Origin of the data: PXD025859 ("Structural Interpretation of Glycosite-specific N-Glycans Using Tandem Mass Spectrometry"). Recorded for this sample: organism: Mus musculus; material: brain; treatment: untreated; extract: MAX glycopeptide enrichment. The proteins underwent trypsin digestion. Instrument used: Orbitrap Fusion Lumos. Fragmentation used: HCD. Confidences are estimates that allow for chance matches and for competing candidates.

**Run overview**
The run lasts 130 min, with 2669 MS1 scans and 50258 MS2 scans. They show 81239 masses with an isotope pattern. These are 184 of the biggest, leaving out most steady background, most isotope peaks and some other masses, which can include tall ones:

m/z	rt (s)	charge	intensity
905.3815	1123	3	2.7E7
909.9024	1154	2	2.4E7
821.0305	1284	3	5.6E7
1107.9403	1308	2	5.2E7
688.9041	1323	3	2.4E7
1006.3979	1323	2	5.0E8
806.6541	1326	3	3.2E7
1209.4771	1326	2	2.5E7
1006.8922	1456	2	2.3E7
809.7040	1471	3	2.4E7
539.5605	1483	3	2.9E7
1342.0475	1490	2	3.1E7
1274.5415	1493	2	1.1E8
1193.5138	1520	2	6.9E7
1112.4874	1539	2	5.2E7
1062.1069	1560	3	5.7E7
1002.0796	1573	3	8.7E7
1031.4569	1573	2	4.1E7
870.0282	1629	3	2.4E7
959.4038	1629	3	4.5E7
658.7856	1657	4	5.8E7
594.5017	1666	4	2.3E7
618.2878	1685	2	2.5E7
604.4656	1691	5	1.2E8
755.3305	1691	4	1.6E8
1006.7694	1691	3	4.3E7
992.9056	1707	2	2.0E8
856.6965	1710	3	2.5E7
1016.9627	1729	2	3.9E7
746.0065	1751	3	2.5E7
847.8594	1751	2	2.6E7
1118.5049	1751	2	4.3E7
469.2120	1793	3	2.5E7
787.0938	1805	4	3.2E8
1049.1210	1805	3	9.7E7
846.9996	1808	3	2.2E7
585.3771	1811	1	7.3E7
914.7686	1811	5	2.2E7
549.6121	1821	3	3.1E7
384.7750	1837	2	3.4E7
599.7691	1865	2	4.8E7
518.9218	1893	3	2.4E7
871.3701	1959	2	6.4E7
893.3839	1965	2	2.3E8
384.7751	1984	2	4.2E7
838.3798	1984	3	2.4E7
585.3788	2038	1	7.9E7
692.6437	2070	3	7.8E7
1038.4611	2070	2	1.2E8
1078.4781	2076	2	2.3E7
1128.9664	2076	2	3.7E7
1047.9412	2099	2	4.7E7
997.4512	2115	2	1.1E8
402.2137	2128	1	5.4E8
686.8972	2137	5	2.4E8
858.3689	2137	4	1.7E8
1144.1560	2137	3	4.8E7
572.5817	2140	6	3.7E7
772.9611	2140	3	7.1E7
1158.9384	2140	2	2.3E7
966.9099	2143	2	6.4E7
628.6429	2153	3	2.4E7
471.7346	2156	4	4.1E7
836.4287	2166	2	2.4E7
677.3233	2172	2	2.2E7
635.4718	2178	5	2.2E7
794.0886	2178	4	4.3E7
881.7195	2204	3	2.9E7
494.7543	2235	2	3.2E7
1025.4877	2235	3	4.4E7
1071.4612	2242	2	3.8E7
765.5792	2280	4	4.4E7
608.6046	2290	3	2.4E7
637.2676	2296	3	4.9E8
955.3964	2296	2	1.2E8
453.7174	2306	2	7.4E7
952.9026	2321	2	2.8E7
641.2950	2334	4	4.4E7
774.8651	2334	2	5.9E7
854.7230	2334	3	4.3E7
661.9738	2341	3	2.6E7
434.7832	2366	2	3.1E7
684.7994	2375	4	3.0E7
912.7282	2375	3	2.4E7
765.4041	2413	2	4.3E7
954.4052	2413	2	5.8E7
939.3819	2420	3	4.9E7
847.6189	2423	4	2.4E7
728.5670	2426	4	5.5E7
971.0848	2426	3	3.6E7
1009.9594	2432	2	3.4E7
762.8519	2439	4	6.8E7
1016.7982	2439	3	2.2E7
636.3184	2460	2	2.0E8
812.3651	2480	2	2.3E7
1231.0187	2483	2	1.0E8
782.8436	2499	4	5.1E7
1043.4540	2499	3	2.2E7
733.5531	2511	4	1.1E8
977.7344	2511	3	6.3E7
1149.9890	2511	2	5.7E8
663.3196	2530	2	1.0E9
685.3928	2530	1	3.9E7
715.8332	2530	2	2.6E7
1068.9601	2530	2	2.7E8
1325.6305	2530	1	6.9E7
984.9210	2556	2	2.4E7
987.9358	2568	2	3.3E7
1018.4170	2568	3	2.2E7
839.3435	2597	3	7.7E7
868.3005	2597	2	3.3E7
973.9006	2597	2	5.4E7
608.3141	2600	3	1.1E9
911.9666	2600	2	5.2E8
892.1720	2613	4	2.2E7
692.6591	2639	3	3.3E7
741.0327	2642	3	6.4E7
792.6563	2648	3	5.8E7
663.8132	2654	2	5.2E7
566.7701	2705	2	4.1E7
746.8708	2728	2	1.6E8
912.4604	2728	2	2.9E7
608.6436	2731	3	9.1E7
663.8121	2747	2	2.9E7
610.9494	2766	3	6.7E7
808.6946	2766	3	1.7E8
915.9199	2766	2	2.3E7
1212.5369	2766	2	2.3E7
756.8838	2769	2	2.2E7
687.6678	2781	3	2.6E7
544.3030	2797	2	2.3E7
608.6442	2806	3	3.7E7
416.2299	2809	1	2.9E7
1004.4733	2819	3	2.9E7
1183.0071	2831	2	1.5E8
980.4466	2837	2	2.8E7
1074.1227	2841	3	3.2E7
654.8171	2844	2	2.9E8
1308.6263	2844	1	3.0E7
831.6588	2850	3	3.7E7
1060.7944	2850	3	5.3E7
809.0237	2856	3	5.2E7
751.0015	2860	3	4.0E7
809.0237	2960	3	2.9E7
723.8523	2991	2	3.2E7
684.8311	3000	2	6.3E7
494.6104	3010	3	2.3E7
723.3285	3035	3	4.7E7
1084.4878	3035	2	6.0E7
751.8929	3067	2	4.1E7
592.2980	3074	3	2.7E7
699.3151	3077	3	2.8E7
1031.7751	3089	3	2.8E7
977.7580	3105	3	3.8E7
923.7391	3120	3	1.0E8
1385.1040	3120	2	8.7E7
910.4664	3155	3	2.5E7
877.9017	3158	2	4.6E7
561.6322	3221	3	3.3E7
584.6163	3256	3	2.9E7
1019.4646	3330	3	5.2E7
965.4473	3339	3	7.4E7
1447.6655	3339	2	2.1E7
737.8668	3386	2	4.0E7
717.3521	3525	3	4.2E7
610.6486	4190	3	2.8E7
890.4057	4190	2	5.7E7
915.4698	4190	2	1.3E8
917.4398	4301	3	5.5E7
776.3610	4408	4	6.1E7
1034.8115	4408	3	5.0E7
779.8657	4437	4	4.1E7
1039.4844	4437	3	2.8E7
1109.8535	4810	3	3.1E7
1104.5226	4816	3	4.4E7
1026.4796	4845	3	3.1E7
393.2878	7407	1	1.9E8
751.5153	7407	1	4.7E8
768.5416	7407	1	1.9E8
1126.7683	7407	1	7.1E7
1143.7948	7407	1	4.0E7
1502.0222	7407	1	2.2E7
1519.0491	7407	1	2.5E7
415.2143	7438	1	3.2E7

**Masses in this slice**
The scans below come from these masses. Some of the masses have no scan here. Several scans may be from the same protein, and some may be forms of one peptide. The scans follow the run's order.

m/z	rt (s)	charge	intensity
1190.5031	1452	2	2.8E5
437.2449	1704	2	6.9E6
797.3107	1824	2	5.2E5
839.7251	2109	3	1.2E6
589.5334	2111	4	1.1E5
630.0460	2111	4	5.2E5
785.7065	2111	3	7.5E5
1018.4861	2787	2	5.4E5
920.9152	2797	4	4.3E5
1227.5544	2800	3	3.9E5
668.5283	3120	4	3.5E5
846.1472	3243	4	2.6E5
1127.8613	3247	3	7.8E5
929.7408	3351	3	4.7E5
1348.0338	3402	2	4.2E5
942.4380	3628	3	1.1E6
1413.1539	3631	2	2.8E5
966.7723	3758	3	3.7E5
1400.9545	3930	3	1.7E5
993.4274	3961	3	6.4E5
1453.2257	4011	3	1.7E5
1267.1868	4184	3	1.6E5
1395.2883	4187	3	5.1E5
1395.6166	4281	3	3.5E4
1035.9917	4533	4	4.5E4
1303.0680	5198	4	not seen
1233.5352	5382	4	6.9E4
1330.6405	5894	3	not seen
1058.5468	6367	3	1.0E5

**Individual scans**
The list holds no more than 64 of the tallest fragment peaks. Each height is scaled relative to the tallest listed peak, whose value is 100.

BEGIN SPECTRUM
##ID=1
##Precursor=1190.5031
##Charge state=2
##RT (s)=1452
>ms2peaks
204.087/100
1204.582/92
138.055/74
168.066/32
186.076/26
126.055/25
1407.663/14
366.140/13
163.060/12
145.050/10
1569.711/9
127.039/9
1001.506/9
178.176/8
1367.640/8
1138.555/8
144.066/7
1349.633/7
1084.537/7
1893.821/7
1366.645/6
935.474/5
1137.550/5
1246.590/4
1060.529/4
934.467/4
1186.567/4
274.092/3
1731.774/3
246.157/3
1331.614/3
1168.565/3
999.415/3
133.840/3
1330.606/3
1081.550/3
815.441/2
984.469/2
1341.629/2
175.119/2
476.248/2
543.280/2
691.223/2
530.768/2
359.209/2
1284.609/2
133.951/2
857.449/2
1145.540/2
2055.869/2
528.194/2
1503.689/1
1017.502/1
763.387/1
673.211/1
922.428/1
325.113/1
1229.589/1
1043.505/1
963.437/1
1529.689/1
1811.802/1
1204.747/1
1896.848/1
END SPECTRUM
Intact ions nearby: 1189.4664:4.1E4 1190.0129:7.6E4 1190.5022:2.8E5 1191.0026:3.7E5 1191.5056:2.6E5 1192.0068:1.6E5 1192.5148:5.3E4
Proposed sequence: GSPANVTEAR plus an N-glycan near 1378 Da; its composition is open
Conf.: 90%
Source protein: Phospholipid phosphatase 2 (Plpp2, Q9DAX2)
Peak annotations: 175.119: y1; 246.157: y2; 476.248: y4; 857.449: y8; 138.055: HexNAc fragment oxonium; 144.066: HexNAc fragment oxonium; 168.066: HexNAc-2H2O oxonium; 186.076: HexNAc-H2O oxonium; 204.087: HexNAc oxonium; 366.140: HexHexNAc oxonium; 528.194: Hex2HexNAc oxonium; 1001.506: Y0; 1204.582: Y1; 1407.663: Y2; 1569.711: Y3; 1731.774: Y4; 1893.821: Y5

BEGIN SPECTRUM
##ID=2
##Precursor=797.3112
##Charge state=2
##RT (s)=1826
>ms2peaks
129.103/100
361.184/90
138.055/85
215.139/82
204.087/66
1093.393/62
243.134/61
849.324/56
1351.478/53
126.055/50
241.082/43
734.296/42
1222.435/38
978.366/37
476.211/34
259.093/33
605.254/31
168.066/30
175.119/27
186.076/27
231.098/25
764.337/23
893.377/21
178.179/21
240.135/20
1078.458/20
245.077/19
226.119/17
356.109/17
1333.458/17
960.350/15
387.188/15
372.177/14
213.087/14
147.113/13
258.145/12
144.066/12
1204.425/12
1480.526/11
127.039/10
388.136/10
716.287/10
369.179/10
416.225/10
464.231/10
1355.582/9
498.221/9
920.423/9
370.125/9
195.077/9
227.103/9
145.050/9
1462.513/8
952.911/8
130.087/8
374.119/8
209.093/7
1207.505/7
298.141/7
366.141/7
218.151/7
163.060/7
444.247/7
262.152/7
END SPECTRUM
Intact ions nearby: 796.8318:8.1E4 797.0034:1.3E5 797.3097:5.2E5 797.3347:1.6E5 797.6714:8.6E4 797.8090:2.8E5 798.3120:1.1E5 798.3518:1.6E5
Proposed sequence: LEEEDEDEEDGER
Conf.: 99%
Source protein: Calpain-2 catalytic subunit (Capn2, O08529)
Peak annotations: 175.119: y1; 361.184: y3; 476.211: y4; 605.254: y5; 734.296: y6; 849.324: y7; 978.366: y8; 1093.393: y9; 1222.435: y10; 1351.478: y11; 1480.526: y12; 243.134: b2; 372.177: b3; 716.287: y6-18; 960.350: y8-18; 1204.425: y10-18; 1333.458: y11-18; 1462.513: y12-18; 215.139: a2; 231.098: int. EE-28; 241.082: int. EE-18; 245.077: int. ED; 259.093: int. EE; 356.109: int. EED-18; 370.125: int. EEE-18; 374.119: int. EED; 388.136: int. EEE

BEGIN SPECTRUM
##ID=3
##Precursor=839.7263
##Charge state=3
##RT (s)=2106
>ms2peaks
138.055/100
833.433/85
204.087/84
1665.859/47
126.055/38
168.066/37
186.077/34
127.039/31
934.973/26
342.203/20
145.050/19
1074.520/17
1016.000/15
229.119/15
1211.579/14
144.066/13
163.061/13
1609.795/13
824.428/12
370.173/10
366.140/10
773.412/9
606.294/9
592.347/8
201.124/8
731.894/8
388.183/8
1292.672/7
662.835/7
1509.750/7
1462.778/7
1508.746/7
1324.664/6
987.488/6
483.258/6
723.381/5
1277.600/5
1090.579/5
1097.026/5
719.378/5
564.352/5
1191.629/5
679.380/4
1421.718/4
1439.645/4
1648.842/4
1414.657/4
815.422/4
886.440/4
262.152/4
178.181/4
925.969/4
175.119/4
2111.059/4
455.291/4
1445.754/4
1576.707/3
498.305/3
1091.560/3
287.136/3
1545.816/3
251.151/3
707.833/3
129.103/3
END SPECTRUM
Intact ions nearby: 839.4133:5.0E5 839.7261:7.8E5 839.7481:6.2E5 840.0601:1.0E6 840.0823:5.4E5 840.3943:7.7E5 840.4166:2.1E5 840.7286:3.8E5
Proposed sequence: DIILHSTGHNISR carrying about 1054 Da of N-glycan of unsettled composition
Conf.: 90%
Source protein: Leucyl-cystinyl aminopeptidase (Lnpep, Q8C129)
Peak annotations: 175.119: y1; 262.152: y2; 229.119: b2; 342.203: b3; 455.291: b4; 592.347: b5; 679.380: b6; 201.124: a2; 564.352: a5; 138.055: HexNAc fragment oxonium; 144.066: HexNAc fragment oxonium; 168.066: HexNAc-2H2O oxonium; 186.077: HexNAc-H2O oxonium; 204.087: HexNAc oxonium; 366.140: HexHexNAc oxonium; 731.894: Y0^2; 833.433: Y1^2; 934.973: Y2^2; 1016.000: Y3^2; 1097.026: Y4^2; 1462.778: Y0; 1665.859: Y1; 251.151: int. LH

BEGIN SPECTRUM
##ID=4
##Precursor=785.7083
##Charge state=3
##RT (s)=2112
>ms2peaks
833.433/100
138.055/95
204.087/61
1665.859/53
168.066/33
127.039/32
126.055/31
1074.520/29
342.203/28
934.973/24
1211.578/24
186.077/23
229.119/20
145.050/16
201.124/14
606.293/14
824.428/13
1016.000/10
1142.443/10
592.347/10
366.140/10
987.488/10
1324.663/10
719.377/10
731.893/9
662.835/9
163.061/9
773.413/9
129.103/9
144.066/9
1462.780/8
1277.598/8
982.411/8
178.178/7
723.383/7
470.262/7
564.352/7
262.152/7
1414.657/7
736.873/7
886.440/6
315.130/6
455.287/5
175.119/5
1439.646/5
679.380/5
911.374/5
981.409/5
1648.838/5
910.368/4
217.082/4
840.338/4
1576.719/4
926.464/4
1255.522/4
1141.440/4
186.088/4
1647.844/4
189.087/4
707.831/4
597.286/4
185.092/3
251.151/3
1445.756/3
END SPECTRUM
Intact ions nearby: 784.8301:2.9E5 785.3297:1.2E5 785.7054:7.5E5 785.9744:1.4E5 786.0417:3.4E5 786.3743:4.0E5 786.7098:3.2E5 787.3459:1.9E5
Proposed sequence: DIILHSTGHNISR carrying about 892 Da of N-glycan of unsettled composition
Conf.: 90%
Source protein: Leucyl-cystinyl aminopeptidase (Lnpep, Q8C129)
Peak annotations: 175.119: y1; 262.152: y2; 229.119: b2; 342.203: b3; 455.287: b4; 592.347: b5; 679.380: b6; 201.124: a2; 564.352: a5; 138.055: HexNAc fragment oxonium; 144.066: HexNAc fragment oxonium; 168.066: HexNAc-2H2O oxonium; 186.077: HexNAc-H2O oxonium; 204.087: HexNAc oxonium; 366.140: HexHexNAc oxonium; 731.893: Y0^2; 833.433: Y1^2; 934.973: Y2^2; 1016.000: Y3^2; 1462.780: Y0; 1665.859: Y1; 189.087: int. ST; 251.151: int. LH

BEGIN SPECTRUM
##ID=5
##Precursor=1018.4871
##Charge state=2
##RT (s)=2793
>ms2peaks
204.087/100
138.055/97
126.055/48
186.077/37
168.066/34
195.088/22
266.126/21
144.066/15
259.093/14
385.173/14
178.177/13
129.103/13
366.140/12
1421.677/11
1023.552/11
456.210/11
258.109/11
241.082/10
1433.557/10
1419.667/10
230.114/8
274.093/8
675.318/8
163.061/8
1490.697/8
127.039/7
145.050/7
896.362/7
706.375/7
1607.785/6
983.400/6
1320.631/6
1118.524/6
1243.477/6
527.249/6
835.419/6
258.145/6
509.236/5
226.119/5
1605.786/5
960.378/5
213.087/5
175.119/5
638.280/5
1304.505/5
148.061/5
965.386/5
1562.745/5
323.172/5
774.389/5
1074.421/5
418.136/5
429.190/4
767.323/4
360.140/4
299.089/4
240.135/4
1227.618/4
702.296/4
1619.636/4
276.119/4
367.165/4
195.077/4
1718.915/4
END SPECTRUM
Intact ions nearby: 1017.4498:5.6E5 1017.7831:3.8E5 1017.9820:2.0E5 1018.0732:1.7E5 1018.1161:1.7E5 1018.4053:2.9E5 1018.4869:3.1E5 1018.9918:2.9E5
Proposed sequence: GHAYSVTGAEEVESSGSLQK
Conf.: 90%
Source protein: Calpain-2 catalytic subunit (Capn2, O08529)
Peak annotations: 706.375: y7; 835.419: y8; 1320.631: y13; 1421.677: y14; 1607.785: y16; 195.088: b2; 266.126: b3; 429.190: b4; 129.103: y1-18; 258.145: y2-17

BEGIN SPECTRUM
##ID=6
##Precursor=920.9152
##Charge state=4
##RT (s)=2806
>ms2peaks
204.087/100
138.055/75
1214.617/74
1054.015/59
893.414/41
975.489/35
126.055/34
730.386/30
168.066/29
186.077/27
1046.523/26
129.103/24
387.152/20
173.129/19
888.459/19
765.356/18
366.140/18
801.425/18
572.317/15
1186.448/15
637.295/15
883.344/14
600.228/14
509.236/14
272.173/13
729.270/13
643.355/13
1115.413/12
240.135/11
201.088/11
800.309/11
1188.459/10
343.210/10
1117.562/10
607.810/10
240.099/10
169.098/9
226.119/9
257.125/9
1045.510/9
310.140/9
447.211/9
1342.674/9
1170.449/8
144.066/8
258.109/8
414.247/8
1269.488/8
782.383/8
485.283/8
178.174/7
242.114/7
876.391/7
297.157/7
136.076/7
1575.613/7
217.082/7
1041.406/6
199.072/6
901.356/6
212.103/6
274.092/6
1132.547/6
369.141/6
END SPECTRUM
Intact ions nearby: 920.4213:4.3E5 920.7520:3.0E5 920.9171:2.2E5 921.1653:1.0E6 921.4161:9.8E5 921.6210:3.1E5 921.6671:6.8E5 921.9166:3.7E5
Proposed sequence: EGAEPGGSEGDEATASEPPDAQGAQQPAASSASASAAAPR
Conf.: 90%
Source protein: Coiled-coil domain-containing protein 177 (Ccdc177, Q3UHB8)
Peak annotations: 272.173: y2; 343.210: y3; 414.247: y4; 485.283: y5; 572.317: y6; 643.355: y7; 730.386: y8; 801.425: y9; 888.459: y10; 975.489: y11; 1046.523: y12; 1117.562: y13; 1214.617: y14; 607.810: y14^2; 1342.674: y15; 1054.015: y23^2; 258.109: b3; 387.152: b4; 1115.413: b12; 1186.448: b13; 1045.510: y23-17^2; 240.099: b3-18; 369.141: b4-18; 1269.488: b14-18; 169.098: int. PA; 199.072: int. SE-18; 201.088: int. AE; 212.103: int. PGG; 217.082: int. SE; 226.119: int. QP; 240.135: int. PAA; 257.125: int. QQ; 297.157: int. QPA; 310.140: int. PPD; 509.236: int. PPDAQ

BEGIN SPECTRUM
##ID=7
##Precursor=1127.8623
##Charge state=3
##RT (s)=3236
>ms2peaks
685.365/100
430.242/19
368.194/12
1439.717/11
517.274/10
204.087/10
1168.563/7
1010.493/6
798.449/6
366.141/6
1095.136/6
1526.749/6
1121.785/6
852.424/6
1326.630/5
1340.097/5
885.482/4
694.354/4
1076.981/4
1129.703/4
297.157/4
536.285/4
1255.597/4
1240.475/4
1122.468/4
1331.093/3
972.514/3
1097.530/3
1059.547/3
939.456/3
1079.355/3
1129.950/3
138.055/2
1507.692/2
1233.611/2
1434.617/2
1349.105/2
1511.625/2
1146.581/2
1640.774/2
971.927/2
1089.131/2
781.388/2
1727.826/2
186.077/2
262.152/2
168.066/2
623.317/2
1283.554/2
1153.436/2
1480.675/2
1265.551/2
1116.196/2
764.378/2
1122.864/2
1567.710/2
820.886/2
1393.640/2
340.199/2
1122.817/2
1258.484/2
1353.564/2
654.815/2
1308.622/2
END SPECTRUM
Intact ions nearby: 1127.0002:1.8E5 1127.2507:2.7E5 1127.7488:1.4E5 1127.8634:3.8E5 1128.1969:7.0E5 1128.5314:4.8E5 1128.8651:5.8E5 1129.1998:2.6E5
Proposed sequence: GPAAAPASASASASASALSGGSSSSC[Carbamidomethyl]SSSSSLPASPASR
Conf.: 99%
Source protein: Coiled-coil domain-containing protein 177 (Ccdc177, Q3UHB8)
Peak annotations: 262.152: y2; 430.242: y4; 517.274: y5; 685.365: y7; 798.449: y8; 885.482: y9; 972.514: y10; 1059.547: y11; 1146.581: y12; 1233.611: y13; 1393.640: y14; 1480.675: y15; 1567.710: y16; 971.927: y21^2; 1507.692: y34^2; 297.157: b4; 368.194: b5; 536.285: b7; 623.317: b8; 694.354: b9; 781.388: b10; 852.424: b11; 939.456: b12; 1010.493: b13; 1097.530: b14; 1168.563: b15; 1255.597: b16; 1326.630: b17; 1439.717: b18; 1526.749: b19; 1727.826: b22; 1308.622: b17-18; 340.199: a5

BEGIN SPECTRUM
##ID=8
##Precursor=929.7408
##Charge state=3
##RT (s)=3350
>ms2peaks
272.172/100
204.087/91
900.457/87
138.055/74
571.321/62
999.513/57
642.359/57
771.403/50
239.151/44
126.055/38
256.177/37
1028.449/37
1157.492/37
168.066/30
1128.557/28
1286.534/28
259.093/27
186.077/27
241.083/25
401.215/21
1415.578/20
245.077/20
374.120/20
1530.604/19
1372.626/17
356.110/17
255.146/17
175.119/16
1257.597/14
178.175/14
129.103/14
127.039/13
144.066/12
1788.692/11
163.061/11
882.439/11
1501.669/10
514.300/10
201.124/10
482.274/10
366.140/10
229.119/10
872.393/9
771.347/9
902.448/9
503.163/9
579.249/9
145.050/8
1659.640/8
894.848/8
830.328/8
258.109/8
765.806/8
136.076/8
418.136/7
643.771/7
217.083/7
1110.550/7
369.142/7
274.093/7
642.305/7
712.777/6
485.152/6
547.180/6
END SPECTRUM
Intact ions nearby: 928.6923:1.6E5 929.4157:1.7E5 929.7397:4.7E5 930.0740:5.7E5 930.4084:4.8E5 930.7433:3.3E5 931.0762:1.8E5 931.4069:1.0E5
Proposed sequence: VRPEC[Carbamidomethyl]EEQEEEDEEVEEAGLEPR
Conf.: 99%
Source protein: NAC-alpha domain-containing protein 1 (Nacad, Q5SWP3)
Peak annotations: 175.119: y1; 272.172: y2; 401.215: y3; 514.300: y4; 571.321: y5; 642.359: y6; 771.403: y7; 999.513: y9; 1128.557: y10; 1257.597: y11; 1372.626: y12; 1501.669: y13; 256.177: b2; 482.274: b4; 642.305: b5; 771.347: b6; 1028.449: b8; 1157.492: b9; 579.249: b9^2; 1286.534: b10; 643.771: b10^2; 1415.578: b11; 1530.604: b12; 765.806: b12^2; 1659.640: b13; 830.328: b13^2; 1788.692: b14; 894.848: b14^2; 255.146: y2-17; 882.439: y8-18; 1110.550: y10-18; 239.151: b2-17; 201.124: int. EV-28; 217.083: int. ED-28; 229.119: int. EV; 241.083: int. EE-18; 245.077: int. ED; 258.109: int. EQ; 259.093: int. EE; 356.110: int. EED-18; 374.120: int. EED; 503.163: int. EEED; 547.180: int. C[Carbamidomethyl]EEQ

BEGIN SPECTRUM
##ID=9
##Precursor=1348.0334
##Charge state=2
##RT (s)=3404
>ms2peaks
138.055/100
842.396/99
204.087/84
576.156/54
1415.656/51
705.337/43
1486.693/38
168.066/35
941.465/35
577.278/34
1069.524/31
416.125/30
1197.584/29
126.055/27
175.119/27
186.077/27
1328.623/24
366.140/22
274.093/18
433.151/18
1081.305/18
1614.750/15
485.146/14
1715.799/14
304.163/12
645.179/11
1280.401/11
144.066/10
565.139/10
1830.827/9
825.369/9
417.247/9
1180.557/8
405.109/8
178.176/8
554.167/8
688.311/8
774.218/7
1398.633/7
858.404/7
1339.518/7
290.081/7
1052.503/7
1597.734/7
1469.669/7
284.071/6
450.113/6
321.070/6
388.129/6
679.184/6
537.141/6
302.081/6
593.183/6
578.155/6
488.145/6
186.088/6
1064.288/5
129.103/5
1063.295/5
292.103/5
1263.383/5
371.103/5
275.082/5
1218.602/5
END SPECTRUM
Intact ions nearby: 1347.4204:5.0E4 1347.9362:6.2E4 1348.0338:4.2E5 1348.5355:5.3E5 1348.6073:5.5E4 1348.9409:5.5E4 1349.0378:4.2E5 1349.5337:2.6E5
Proposed sequence: C[Pyro-carbamidomethyl]SANC[Carbamidomethyl]C[Carbamidomethyl]EDTQASMQQVHQC[Carbamidomethyl]IER
Conf.: 70%
Source protein: Protein FAM136A (Fam136a, Q9CR98), if the peptide is right
Peak annotations: 175.119: y1; 304.163: y2; 417.247: y3; 577.278: y4; 705.337: y5; 842.396: y6; 941.465: y7; 1069.524: y8; 1197.584: y9; 1328.623: y10; 1415.656: y11; 1486.693: y12; 1614.750: y13; 1715.799: y14; 858.404: y14^2; 1830.827: y15; 302.081: b3; 416.125: b4; 576.156: b5; 1081.305: b9; 1280.401: b11; 688.311: y5-17; 825.369: y6-17; 1052.503: y8-17; 1180.557: y9-17; 1398.633: y11-17; 1469.669: y12-17; 1597.734: y13-17; 284.071: b3-18; 1063.295: b9-18; 1263.383: b11-17; 388.129: a4; 1339.518: p-17^2; 186.088: int. AN; 275.082: int. NC[Carbamidomethyl]; 290.081: int. C[Carbamidomethyl]E; 321.070: int. C[Carbamidomethyl]C[Carbamidomethyl]; 405.109: int. C[Carbamidomethyl]ED; 433.151: int. SANC[Carbamidomethyl]; 450.113: int. C[Carbamidomethyl]C[Carbamidomethyl]E; 565.139: int. C[Carbamidomethyl]C[Carbamidomethyl]ED; 1064.288: b9-18 13C

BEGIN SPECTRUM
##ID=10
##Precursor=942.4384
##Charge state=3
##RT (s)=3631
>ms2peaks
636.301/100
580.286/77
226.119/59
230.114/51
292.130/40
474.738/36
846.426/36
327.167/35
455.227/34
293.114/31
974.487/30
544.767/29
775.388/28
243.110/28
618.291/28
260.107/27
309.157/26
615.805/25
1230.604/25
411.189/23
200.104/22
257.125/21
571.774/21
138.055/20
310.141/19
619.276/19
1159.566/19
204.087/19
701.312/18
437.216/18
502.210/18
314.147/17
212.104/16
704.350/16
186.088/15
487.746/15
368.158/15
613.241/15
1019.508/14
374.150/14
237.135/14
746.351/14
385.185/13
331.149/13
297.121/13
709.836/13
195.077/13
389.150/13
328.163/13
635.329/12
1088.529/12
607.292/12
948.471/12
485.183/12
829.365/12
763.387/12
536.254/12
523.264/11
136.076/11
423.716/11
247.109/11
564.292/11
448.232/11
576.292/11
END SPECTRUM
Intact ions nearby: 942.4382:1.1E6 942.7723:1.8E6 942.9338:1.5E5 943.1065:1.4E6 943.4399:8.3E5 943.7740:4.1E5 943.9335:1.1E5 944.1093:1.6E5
Proposed sequence: NPHVQQAAQNAAMGAAQGAMNQPQTQY
Conf.: 99%
Source protein: Secretory carrier-associated membrane protein 5 (Scamp5, Q9JKD3)
Peak annotations: 310.141: y2; 411.189: y3; 636.301: y5; 212.104: b2; 448.232: b4; 576.292: b5; 704.350: b6; 775.388: b7; 846.426: b8; 423.716: b8^2; 974.487: b9; 487.746: b9^2; 1088.529: b10; 544.767: b10^2; 1159.566: b11; 580.286: b11^2; 1230.604: b12; 615.805: b12^2; 709.836: b14^2; 292.130: y2-18; 293.114: y2-17; 618.291: y5-18; 619.276: y5-17; 746.351: y6-18; 195.077: b2-17; 331.149: b3-18; 536.254: b10-17^2; 571.774: b11-17^2; 607.292: b12-17^2; 186.088: int. NA; 200.104: int. QA; 226.119: int. QP; 230.114: int. QT; 237.135: int. HV; 243.110: int. QN; 257.125: int. QQ; 260.107: int. AMG; 309.157: int. PQT-18; 314.147: int. AQN; 327.167: int. PQT; 328.163: int. QQA; 374.150: int. MNQ; 385.185: int. AAQN; 455.227: int. QPQT; 136.076: immonium Y

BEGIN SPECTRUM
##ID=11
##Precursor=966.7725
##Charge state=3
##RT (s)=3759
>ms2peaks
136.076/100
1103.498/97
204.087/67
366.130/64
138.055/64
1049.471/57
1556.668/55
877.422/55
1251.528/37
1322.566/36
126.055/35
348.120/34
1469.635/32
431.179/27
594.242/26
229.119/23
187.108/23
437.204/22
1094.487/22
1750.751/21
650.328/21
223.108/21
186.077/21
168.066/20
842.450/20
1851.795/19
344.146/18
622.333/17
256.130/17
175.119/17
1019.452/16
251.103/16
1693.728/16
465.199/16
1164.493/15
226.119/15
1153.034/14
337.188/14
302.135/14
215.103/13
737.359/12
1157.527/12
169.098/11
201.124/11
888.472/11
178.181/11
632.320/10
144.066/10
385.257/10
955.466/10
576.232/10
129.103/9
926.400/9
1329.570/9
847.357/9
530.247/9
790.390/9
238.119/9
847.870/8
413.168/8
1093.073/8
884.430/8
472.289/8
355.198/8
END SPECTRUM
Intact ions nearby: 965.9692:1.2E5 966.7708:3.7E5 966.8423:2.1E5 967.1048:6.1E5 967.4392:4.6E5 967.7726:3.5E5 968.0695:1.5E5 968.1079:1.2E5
Proposed sequence: YSDVEVPASVTGHSFASDGDSGTC[Carbamidomethyl]SPLR
Conf.: 99%
Source protein: Alpha-adducin (Add1, Q9QYC0)
Peak annotations: 175.119: y1; 385.257: y3; 472.289: y4; 632.320: y5; 790.390: y7; 877.422: y8; 1049.471: y10; 1164.493: y11; 1251.528: y12; 1322.566: y13; 1469.635: y14; 1556.668: y15; 1693.728: y16; 1750.751: y17; 1851.795: y18; 926.400: y18^2; 1019.452: y20^2; 1103.498: y22^2; 1153.034: y23^2; 251.103: b2; 366.130: b3; 465.199: b4; 594.242: b5; 1094.487: y22-18^2; 348.120: b3-18; 576.232: b5-18; 223.108: a2; 437.204: a4; 169.098: int. PA; 187.108: int. SV; 201.124: int. VT; 215.103: int. DV; 229.119: int. VE; 238.119: int. PAS-18; 256.130: int. PAS; 302.135: int. SDV; 344.146: int. DVE; 355.198: int. VPAS; 431.179: int. SDVE; 136.076: immonium Y

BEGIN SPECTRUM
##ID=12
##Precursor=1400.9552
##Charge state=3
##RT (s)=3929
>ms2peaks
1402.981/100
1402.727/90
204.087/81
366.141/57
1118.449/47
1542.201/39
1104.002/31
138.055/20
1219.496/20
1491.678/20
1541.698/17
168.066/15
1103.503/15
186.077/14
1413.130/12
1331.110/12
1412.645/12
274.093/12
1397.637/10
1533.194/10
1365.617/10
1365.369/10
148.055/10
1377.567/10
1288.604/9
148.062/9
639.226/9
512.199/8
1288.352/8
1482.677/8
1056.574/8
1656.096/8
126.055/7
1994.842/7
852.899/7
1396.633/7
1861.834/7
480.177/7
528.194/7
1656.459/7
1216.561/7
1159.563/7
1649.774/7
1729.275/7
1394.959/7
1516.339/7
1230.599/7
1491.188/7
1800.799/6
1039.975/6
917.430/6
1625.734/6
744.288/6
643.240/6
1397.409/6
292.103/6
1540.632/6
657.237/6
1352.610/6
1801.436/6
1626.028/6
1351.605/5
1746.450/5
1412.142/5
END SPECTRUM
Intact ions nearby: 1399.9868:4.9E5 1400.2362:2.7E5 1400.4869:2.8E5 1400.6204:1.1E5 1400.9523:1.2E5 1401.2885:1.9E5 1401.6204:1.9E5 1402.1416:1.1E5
Proposed sequence: NPHVQQAAQNAAM[Oxidation]GAAQGAMNQPQTQYSATPNYTYSNEM picked at isotope +1
Conf.: 40%
Competing matches: NPHVQQAAQNAAM[Oxidation]GAAQGAMNQPQ[Deamidated]TQYSATPNYTYSNEM, probability 15%; NPHVQQAAQNAAM[Oxidation]GAAQGAMN[Deamidated]QPQTQYSATPNYTYSNEM, probability 10%; NPHVQQAAQNAAM[Oxidation]GAAQGAMNQ[Deamidated]PQTQYSATPNYTYSNEM, probability 10%
Source protein: Secretory carrier-associated membrane protein 5 (Scamp5, Q9JKD3), if the peptide is right
Peak annotations for the first candidate: 480.177: y4; 643.240: y5; 744.288: y6; 1118.449: y9; 1219.496: y10; 1377.567: y12; 1540.632: y13; 1994.842: y17; 1159.563: b11; 1230.599: b12; 852.899: b17^2; 1103.503: b22^2; 1412.142: b27^2; 1491.188: b29^2; 1541.698: b30^2; 1533.194: b30-17^2; 1104.002: b22^2 13C; 1412.645: b27^2 13C; 1491.678: b29^2 13C; 1542.201: b30^2 13C

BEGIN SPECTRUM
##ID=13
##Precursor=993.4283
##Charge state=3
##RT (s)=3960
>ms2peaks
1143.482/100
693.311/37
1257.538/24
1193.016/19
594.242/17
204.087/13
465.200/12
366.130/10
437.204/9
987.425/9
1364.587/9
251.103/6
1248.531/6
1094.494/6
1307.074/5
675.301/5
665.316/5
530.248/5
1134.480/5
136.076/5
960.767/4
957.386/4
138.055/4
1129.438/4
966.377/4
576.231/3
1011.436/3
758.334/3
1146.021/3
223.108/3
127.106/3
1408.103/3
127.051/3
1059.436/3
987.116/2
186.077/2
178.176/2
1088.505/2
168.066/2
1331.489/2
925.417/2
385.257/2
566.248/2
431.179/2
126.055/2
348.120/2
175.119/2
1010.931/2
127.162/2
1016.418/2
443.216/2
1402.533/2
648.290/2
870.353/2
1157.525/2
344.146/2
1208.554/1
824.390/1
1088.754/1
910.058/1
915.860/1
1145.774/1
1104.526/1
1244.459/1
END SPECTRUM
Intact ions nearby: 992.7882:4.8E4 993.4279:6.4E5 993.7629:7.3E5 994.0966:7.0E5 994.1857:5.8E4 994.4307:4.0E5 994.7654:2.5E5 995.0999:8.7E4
Relative to scan 11, the neutral mass is about 79.97 Da heavier. The peaks in common include scan 11's b2, b3, b4, b5, y1 and y3. Shifted by that mass: scan 11's y7 to 870.353, y8 to 957.386, y10 to 1129.438, y11 to 1244.459, y12 to 1331.489.
Proposed sequence: YSDVEVPASVTGHSFASDGDSGTC[Carbamidomethyl]S[Phospho]PLR
Conf.: 85%
Competing matches: YSDVEVPASVTGHSFASDGDSGT[Phospho]C[Carbamidomethyl]SPLR, probability 10%
Source protein: Alpha-adducin (Add1, Q9QYC0)
Peak annotations for the first candidate: 175.119: y1; 385.257: y3; 870.353: y7; 957.386: y8; 1129.438: y10; 1244.459: y11; 1331.489: y12; 1402.533: y13; 915.860: y17^2; 1059.436: y20^2; 1143.482: y22^2; 1193.016: y23^2; 1257.538: y24^2; 1307.074: y25^2; 1364.587: y26^2; 910.058: y26^3; 1408.103: y27^2; 251.103: b2; 366.130: b3; 465.200: b4; 594.242: b5; 693.311: b6; 824.390: b16^2; 925.417: b18^2; 1011.436: b20^2; 1094.494: y22-98^2; 1134.480: y22-18^2; 1208.554: y24-98^2; 348.120: b3-18; 576.231: b5-18; 675.301: b6-18; 1248.531: b25-98^2; 223.108: a2; 437.204: a4; 566.248: a5; 665.316: a6; 960.767: p-98^3; 987.425: p-18^3; 344.146: int. DVE; 431.179: int. SDVE; 443.216: int. DVEV; 136.076: immonium Y

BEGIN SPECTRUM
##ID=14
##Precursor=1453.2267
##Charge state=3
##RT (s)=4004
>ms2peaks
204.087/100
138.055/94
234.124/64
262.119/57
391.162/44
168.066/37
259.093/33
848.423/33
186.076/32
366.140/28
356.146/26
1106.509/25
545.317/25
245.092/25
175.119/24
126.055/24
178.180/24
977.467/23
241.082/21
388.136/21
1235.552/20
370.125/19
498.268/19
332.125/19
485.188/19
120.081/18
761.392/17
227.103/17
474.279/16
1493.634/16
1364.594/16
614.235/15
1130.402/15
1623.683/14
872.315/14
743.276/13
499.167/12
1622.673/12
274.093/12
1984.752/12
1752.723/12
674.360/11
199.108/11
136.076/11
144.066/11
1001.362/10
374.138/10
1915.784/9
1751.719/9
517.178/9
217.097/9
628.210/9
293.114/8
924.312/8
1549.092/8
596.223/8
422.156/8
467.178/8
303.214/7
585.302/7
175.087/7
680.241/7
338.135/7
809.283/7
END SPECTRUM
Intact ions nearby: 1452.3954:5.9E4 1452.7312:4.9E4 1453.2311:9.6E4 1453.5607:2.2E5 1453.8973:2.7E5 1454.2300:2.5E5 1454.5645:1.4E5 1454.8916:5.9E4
Proposed sequence: NFEPEEEEEEEEYEEEDEEYEEEEEEESSEAGNKR
Conf.: 90%
Source protein: [F-actin]-monooxygenase MICAL3 (Mical3, Q8CJ19)
Peak annotations: 175.119: y1; 303.214: y2; 474.279: y4; 545.317: y5; 674.360: y6; 761.392: y7; 848.423: y8; 977.467: y9; 1106.509: y10; 1235.552: y11; 1364.594: y12; 1493.634: y13; 1622.673: y14; 1751.719: y15; 262.119: b2; 391.162: b3; 245.092: b2-17; 374.138: b3-17; 234.124: a2; 338.135: int. EPE-18; 356.146: int. EPE; 370.125: int. EEE-18; 388.136: int. EEE; 422.156: int. EEY; 485.188: int. EPEE; 517.178: int. EEEE; 614.235: int. PEEEE; 743.276: int. PEEEEE; 120.081: immonium F; 136.076: immonium Y; 1623.683: y14 13C; 1752.723: y15 13C

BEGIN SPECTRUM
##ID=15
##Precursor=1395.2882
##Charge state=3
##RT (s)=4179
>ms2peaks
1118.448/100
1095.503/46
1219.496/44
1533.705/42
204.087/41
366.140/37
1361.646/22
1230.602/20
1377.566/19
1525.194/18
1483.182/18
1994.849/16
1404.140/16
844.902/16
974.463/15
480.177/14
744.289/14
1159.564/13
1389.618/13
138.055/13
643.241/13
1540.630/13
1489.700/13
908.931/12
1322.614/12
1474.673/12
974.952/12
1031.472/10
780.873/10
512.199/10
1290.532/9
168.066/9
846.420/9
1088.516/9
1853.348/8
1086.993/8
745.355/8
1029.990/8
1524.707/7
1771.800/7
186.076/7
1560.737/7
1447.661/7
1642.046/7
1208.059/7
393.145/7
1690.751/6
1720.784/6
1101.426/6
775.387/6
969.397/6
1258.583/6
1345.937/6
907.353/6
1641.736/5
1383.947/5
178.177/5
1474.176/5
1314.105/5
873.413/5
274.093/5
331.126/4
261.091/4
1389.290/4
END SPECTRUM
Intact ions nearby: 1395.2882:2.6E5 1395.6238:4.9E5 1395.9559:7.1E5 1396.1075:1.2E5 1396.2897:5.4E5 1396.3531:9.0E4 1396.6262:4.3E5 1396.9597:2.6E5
Against scan 10, the neutral mass is about 1358.55 Da heavier. Shared peaks include that scan's b7, b8, b10, b11 and b12. Moved by the same mass: that scan's y5 to 1994.849 (y17 here).
Proposed sequence: NPHVQQAAQNAAMGAAQGAMNQPQTQYSATPNYTYSNEM
Conf.: 99%
Source protein: Secretory carrier-associated membrane protein 5 (Scamp5, Q9JKD3)
Peak annotations: 393.145: y3; 480.177: y4; 643.241: y5; 744.289: y6; 907.353: y7; 1118.448: y9; 1219.496: y10; 1290.532: y11; 1377.566: y12; 1540.630: y13; 1994.849: y17; 775.387: b7; 846.420: b8; 1088.516: b10; 1159.564: b11; 1230.602: b12; 1361.646: b13; 1489.700: b15; 745.355: b15^2; 1560.737: b16; 780.873: b16^2; 844.902: b17^2; 873.413: b18^2; 908.931: b19^2; 1031.472: b21^2; 1095.503: b22^2; 1208.059: b24^2; 1258.583: b25^2; 1322.614: b26^2; 1404.140: b27^2; 1447.661: b28^2; 1483.182: b29^2; 1533.705: b30^2; 1720.784: b33^2; 261.091: y2-18; 1101.426: y9-17; 1086.993: b22-17^2; 1314.105: b26-17^2; 1474.176: b29-18^2; 1474.673: b29-17^2; 1524.707: b30-18^2; 1525.194: b30-17^2; 1389.290: p-18^3; 1389.618: p-17^3; 331.126: int. SNE

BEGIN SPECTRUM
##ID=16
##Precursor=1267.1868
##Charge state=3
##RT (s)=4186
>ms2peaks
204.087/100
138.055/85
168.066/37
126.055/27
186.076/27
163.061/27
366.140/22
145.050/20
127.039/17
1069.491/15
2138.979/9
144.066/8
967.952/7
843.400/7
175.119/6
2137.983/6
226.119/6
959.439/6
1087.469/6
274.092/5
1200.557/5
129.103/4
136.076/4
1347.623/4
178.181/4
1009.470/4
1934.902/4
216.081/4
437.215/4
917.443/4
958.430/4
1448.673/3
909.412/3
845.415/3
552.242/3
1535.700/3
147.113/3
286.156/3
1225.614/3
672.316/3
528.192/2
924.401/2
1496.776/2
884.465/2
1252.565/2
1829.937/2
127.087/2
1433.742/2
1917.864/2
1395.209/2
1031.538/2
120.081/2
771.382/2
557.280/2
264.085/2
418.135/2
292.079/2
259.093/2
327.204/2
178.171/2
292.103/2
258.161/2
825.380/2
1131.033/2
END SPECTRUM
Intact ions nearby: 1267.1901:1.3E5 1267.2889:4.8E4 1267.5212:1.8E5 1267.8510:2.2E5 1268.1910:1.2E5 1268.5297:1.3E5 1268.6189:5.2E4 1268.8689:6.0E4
Proposed sequence: VWNSTFIEDYKDFDR, glycosylated (about 1865 Da of glycan, composition uncertain)
Conf.: 90%
Source protein: Integrin alpha-3 (Itga3, Q62470)
Peak annotations: 175.119: y1; 437.215: y3; 552.242: y4; 843.400: y6; 958.430: y7; 1087.469: y8; 1200.557: y9; 1347.623: y10; 1448.673: y11; 1535.700: y12; 825.380: y13^2; 286.156: b2; 909.412: y14-18^2; 258.161: a2; 138.055: HexNAc fragment oxonium; 144.066: HexNAc fragment oxonium; 168.066: HexNAc-2H2O oxonium; 186.076: HexNAc-H2O oxonium; 204.087: HexNAc oxonium; 366.140: HexHexNAc oxonium; 528.192: Hex2HexNAc oxonium; 967.952: Y0^2; 1069.491: Y1^2; 1934.902: Y0; 2137.983: Y1; 120.081: immonium F; 136.076: immonium Y; 2138.979: Y1 13C

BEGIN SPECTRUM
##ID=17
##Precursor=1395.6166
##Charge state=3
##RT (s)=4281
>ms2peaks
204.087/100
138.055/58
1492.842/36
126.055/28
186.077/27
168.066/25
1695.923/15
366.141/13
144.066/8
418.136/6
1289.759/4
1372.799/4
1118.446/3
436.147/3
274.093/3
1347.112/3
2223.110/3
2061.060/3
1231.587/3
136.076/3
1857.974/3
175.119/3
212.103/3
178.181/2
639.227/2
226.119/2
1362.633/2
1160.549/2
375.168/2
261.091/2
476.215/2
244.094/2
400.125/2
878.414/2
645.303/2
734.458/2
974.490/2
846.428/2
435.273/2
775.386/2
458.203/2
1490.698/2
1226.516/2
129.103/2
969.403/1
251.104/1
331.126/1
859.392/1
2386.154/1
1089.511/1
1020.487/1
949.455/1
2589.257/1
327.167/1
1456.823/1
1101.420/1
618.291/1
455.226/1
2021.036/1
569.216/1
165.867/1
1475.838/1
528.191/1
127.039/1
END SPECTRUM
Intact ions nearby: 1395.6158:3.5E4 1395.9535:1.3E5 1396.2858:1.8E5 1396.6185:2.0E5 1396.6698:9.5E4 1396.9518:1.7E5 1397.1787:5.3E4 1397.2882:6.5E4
Relative to scan 15, this peptide measures about 0.99 Da heavier. Shared peaks include scan 15's b7, b8 and y9. Moved by the same mass: scan 15's b10 to 1089.511, b11 to 1160.549, b12 to 1231.587, b13 to 1362.633, b15 to 1490.698.
Proposed sequence: NPHVQQAAQN[Deamidated]AAMGAAQGAMNQPQTQYSATPNYTYSNEM
Conf.: 80%
Competing matches: NPHVQQAAQ[Deamidated]NAAMGAAQGAMNQPQTQYSATPNYTYSNEM, probability 10%
Source protein: Secretory carrier-associated membrane protein 5 (Scamp5, Q9JKD3)
Peak annotations for the first candidate: 1118.446: y9; 212.103: b2; 775.386: b7; 846.428: b8; 974.490: b9; 1089.511: b10; 1160.549: b11; 1231.587: b12; 1362.633: b13; 1490.698: b15; 261.091: y2-18; 1101.420: y9-17; 136.076: immonium Y

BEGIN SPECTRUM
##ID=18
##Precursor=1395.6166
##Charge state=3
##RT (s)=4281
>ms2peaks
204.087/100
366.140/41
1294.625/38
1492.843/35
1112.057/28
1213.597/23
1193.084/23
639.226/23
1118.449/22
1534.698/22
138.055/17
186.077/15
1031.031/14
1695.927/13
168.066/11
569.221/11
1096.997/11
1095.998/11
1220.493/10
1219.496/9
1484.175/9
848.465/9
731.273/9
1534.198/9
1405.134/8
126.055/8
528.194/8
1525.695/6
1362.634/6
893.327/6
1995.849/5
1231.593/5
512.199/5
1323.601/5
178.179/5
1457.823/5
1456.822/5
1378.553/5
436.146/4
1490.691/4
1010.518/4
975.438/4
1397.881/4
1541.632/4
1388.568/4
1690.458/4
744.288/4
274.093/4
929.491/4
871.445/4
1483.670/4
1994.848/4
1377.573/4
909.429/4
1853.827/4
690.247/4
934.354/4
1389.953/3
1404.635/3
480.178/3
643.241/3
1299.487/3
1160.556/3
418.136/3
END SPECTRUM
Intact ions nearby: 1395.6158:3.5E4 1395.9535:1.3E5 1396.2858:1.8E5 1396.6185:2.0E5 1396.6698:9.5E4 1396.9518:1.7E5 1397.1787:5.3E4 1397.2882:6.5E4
Proposed sequence: NPHVQ[Deamidated]QAAQNAAMGAAQGAMNQPQTQYSATPNYTYSNEM
Conf.: 20%
Competing matches: NPHVQQ[Deamidated]AAQNAAMGAAQGAMNQPQTQYSATPNYTYSNEM, probability 20%; NPHVQQAAQ[Deamidated]NAAMGAAQGAMNQPQTQYSATPNYTYSNEM, probability 20%; NPHVQQAAQN[Deamidated]AAMGAAQGAMNQPQTQYSATPNYTYSNEM, probability 15%
Source protein: Secretory carrier-associated membrane protein 5 (Scamp5, Q9JKD3), if the peptide is right
Peak annotations for the first candidate: 480.178: y4; 643.241: y5; 744.288: y6; 1118.449: y9; 1219.496: y10; 1377.573: y12; 1994.848: y17; 1160.556: b11; 1231.593: b12; 1362.634: b13; 1490.691: b15; 909.429: b19^2; 1095.998: b22^2; 1404.635: b27^2; 1483.670: b29^2; 1534.198: b30^2; 1525.695: b30-17^2; 1389.953: p-17^3; 1220.493: y10 13C; 1405.134: b27^2 13C; 1484.175: b29^2 13C; 1534.698: b30^2 13C; 1995.849: y17 13C

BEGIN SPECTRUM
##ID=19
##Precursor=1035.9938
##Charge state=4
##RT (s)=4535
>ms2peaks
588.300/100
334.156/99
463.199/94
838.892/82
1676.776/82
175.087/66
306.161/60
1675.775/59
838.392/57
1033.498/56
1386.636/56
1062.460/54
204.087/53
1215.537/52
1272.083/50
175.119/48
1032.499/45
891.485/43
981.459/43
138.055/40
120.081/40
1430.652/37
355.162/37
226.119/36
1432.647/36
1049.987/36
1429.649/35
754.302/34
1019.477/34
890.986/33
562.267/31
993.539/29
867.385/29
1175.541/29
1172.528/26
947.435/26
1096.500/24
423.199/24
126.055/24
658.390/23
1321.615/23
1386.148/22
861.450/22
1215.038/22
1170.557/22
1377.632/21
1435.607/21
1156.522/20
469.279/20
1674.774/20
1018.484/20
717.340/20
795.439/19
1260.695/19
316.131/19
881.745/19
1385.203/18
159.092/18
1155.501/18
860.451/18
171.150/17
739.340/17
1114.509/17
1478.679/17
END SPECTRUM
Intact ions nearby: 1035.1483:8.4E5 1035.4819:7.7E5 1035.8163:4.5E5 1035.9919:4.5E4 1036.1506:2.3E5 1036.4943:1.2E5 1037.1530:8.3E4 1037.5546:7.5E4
Proposed sequence: VVTSPDVQTSEAQPQEGEDGLGSANLVEQLDTEEPEQSK
Conf.: 60%
Source protein: Small ribosomal subunit protein mS27 (Mrps27, Q8BK72), if the peptide is right
Peak annotations: 588.300: y5; 717.340: y6; 947.435: y8; 1062.460: y9; 1175.541: y10; 1432.647: y12; 171.150: a2
Apparently also in the isolation window: FWEVISDEHGIDPTGSYHGDSDLQLER [z=3] - 175.119: y1; 334.156: b2; 463.199: b3; 562.267: b4; 658.390: y5; 860.451: y7; 1032.499: y9; 1674.774: y15

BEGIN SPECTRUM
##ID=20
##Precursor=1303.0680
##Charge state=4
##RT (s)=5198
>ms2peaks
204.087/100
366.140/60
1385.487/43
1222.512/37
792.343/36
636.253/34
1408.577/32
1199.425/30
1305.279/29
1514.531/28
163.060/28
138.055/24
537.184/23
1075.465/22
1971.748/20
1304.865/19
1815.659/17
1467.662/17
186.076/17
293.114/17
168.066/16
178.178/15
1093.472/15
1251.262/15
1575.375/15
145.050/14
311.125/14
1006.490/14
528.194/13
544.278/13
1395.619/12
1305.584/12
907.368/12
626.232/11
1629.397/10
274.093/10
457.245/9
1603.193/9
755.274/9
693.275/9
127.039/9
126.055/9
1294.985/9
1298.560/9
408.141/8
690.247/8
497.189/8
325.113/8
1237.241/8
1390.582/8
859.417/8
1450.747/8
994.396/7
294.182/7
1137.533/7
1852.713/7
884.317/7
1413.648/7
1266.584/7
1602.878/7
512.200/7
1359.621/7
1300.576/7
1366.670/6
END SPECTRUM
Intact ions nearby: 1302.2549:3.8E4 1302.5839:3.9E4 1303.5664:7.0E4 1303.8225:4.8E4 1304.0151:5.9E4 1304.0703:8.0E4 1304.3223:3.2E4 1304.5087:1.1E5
Proposed sequence: none found

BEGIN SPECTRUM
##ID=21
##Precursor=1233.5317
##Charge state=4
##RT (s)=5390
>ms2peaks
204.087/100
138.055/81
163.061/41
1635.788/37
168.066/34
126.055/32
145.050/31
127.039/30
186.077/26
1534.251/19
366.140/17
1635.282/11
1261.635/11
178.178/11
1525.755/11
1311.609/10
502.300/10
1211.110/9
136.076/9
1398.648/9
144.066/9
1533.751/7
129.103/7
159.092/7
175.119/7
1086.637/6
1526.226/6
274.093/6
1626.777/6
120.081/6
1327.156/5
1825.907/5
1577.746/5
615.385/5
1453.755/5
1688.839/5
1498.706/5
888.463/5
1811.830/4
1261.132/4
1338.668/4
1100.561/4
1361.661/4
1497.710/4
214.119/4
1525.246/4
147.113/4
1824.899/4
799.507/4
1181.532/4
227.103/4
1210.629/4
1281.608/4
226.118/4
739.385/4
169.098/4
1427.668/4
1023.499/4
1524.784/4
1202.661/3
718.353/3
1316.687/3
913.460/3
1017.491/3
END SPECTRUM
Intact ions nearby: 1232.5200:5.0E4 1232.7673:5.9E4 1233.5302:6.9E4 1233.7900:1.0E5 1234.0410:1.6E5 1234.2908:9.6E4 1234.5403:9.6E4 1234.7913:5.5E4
Proposed sequence: VNSN[Glycan:HexNAc2Hex9]MTGYYIVHYAHDDWTALINQLK
Conf.: 90%
Source protein: Leucyl-cystinyl aminopeptidase (Lnpep, Q8C129)
Peak annotations: 147.113: y1; 502.300: y4; 615.385: y5; 799.507: y7; 1086.637: y9; 1316.687: y11; 1453.755: y12; 1524.784: y13; 1824.899: y15; 1100.561: y18^2; 1261.132: y21^2; 214.119: b2; 129.103: y1-18; 138.055: HexNAc fragment oxonium; 144.066: HexNAc fragment oxonium; 168.066: HexNAc-2H2O oxonium; 186.077: HexNAc-H2O oxonium; 204.087: HexNAc oxonium; 366.140: HexHexNAc oxonium; 1533.751: Y0^2; 1635.282: Y1^2; 136.076: immonium Y; 159.092: immonium W; 1261.635: y21^2 13C; 1534.251: Y0^2 13C; 1635.788: Y1^2 13C; 1825.907: y15 13C

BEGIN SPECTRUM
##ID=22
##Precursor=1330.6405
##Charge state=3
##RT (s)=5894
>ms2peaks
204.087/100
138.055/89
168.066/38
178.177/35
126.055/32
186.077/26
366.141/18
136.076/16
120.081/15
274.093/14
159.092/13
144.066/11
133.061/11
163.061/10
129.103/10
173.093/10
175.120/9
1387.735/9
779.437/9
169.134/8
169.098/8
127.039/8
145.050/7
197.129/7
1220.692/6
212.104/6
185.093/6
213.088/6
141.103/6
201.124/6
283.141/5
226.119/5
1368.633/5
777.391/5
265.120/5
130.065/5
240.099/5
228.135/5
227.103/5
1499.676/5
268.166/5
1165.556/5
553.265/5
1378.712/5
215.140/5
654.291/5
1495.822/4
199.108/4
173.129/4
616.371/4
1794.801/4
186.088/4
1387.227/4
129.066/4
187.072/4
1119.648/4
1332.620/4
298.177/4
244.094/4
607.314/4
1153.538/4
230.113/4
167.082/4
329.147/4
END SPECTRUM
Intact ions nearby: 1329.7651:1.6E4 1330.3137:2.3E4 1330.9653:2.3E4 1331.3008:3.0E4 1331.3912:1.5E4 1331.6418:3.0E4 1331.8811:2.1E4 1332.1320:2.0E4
Proposed sequence: no reliable match

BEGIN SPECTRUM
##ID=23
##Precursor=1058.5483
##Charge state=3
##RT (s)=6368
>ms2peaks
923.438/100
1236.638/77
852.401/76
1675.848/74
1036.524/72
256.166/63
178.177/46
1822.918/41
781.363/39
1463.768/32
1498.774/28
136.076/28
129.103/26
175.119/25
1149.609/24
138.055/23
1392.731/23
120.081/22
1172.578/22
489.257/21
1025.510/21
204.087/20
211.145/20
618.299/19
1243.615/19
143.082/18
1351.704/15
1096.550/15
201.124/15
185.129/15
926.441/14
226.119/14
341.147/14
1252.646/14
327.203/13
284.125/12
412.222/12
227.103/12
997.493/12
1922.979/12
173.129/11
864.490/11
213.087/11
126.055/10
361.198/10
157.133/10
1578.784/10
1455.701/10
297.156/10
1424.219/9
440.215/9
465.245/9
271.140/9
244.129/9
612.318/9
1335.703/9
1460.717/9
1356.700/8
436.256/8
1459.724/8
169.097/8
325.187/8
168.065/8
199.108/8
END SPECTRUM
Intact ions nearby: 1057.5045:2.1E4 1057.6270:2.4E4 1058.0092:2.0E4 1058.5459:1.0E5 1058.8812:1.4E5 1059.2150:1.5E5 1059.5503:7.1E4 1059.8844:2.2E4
Proposed sequence: AALAGGTTMILDHVFPDAGVSLLAAYEQWR
Conf.: 99%
Source protein: Dihydropyrimidinase-related protein 4 (Dpysl4, O35098)
Peak annotations: 175.119: y1; 361.198: y2; 489.257: y3; 618.299: y4; 781.363: y5; 852.401: y6; 923.438: y7; 1036.524: y8; 1149.609: y9; 1236.638: y10; 1335.703: y11; 1392.731: y12; 1463.768: y13; 1578.784: y14; 1675.848: y15; 1822.918: y16; 1424.219: y26^2; 1459.724: y27^2; 143.082: b2; 256.166: b3; 327.203: b4; 1252.646: b13; 1351.704: b14; 1498.774: b15; 157.133: int. AL-28; 173.129: int. SL-28; 185.129: int. AL; 201.124: int. SL; 213.087: int. PD; 226.119: int. GVS-18; 244.129: int. GVS; 284.125: int. PDA; 341.147: int. PDAG; 440.215: int. PDAGV; 465.245: int. LDHV; 120.081: immonium F; 136.076: immonium Y

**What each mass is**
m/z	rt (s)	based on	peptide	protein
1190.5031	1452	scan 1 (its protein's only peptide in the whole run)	GSPANVTEAR carrying about 1378 Da of N-glycan of unsettled composition	Plpp2 (rests on one peptide)
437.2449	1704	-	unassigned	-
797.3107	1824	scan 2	LEEEDEDEEDGER	Capn2
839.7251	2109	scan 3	DIILHSTGHNISR, glycosylated (about 1054 Da of glycan, composition uncertain)	Lnpep
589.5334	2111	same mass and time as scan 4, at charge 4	DIILHSTGHNISR, glycosylated (about 892 Da of glycan, composition uncertain)	Lnpep
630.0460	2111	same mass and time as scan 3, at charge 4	DIILHSTGHNISR plus an N-glycan near 1054 Da; its composition is open	Lnpep
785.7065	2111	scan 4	DIILHSTGHNISR with an N-glycan of about 892 Da, composition not settled	Lnpep
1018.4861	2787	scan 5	GHAYSVTGAEEVESSGSLQK	Capn2
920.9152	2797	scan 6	EGAEPGGSEGDEATASEPPDAQGAQQPAASSASASAAAPR	Ccdc177
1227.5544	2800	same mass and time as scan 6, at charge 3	EGAEPGGSEGDEATASEPPDAQGAQQPAASSASASAAAPR	Ccdc177
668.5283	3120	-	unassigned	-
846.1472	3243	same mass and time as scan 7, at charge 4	GPAAAPASASASASASALSGGSSSSC[Carbamidomethyl]SSSSSLPASPASR	Ccdc177
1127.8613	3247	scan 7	GPAAAPASASASASASALSGGSSSSC[Carbamidomethyl]SSSSSLPASPASR	Ccdc177
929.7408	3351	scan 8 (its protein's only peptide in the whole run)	VRPEC[Carbamidomethyl]EEQEEEDEEVEEAGLEPR	Nacad (rests on one peptide)
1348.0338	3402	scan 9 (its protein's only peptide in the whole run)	C[Pyro-carbamidomethyl]SANC[Carbamidomethyl]C[Carbamidomethyl]EDTQASMQQVHQC[Carbamidomethyl]IER (uncertain)	Fam136a, if the peptide is right (rests on one peptide)
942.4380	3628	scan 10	NPHVQQAAQNAAMGAAQGAMNQPQTQY	Scamp5
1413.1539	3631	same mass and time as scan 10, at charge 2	NPHVQQAAQNAAMGAAQGAMNQPQTQY	Scamp5
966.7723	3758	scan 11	YSDVEVPASVTGHSFASDGDSGTC[Carbamidomethyl]SPLR	Add1
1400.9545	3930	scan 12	NPHVQQAAQNAAM[Oxidation]GAAQGAMNQPQTQYSATPNYTYSNEM picked at isotope +1 (only a guess)	Scamp5, if the peptide is right
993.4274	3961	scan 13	YSDVEVPASVTGHSFASDGDSGTC[Carbamidomethyl]S[Phospho]PLR (site uncertain)	Add1
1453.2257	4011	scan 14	NFEPEEEEEEEEYEEEDEEYEEEEEEESSEAGNKR	Mical3
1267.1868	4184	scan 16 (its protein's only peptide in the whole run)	VWNSTFIEDYKDFDR with an N-glycan of about 1865 Da, composition not settled	Itga3 (rests on one peptide)
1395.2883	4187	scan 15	NPHVQQAAQNAAMGAAQGAMNQPQTQYSATPNYTYSNEM	Scamp5
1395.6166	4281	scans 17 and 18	NPHVQQAAQN[Deamidated]AAMGAAQGAMNQPQTQYSATPNYTYSNEM (site uncertain)	Scamp5
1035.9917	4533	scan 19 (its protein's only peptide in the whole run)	VVTSPDVQTSEAQPQEGEDGLGSANLVEQLDTEEPEQSK (uncertain)	Mrps27, if the peptide is right (rests on one peptide)
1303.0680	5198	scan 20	unassigned	-
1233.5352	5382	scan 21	VNSN[Glycan:HexNAc2Hex9]MTGYYIVHYAHDDWTALINQLK	Lnpep
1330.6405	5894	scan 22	unassigned	-
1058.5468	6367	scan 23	AALAGGTTMILDHVFPDAGVSLLAAYEQWR	Dpysl4

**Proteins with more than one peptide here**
- Scans 2 and 5: 2 peptides of Calpain-2 catalytic subunit (Capn2, O08529). These scans cover residues 261-280 and 391-403 of its 700 residues.
- Scans 3, 4 and 21: 2 peptides of Leucyl-cystinyl aminopeptidase (Lnpep, Q8C129). These scans cover residues 206-218 and 692-717 of its 1025 residues.
- Scans 6 and 7: 2 peptides of Coiled-coil domain-containing protein 177 (Ccdc177, Q3UHB8). These scans cover residues 11-50 and 165-203 of its 706 residues.
- Scans 10, 15 and 17: 2 peptides of Secretory carrier-associated membrane protein 5 (Scamp5, Q9JKD3). These scans cover residues 197-235 of its 235 residues. Scans 12 and 18 may belong here too.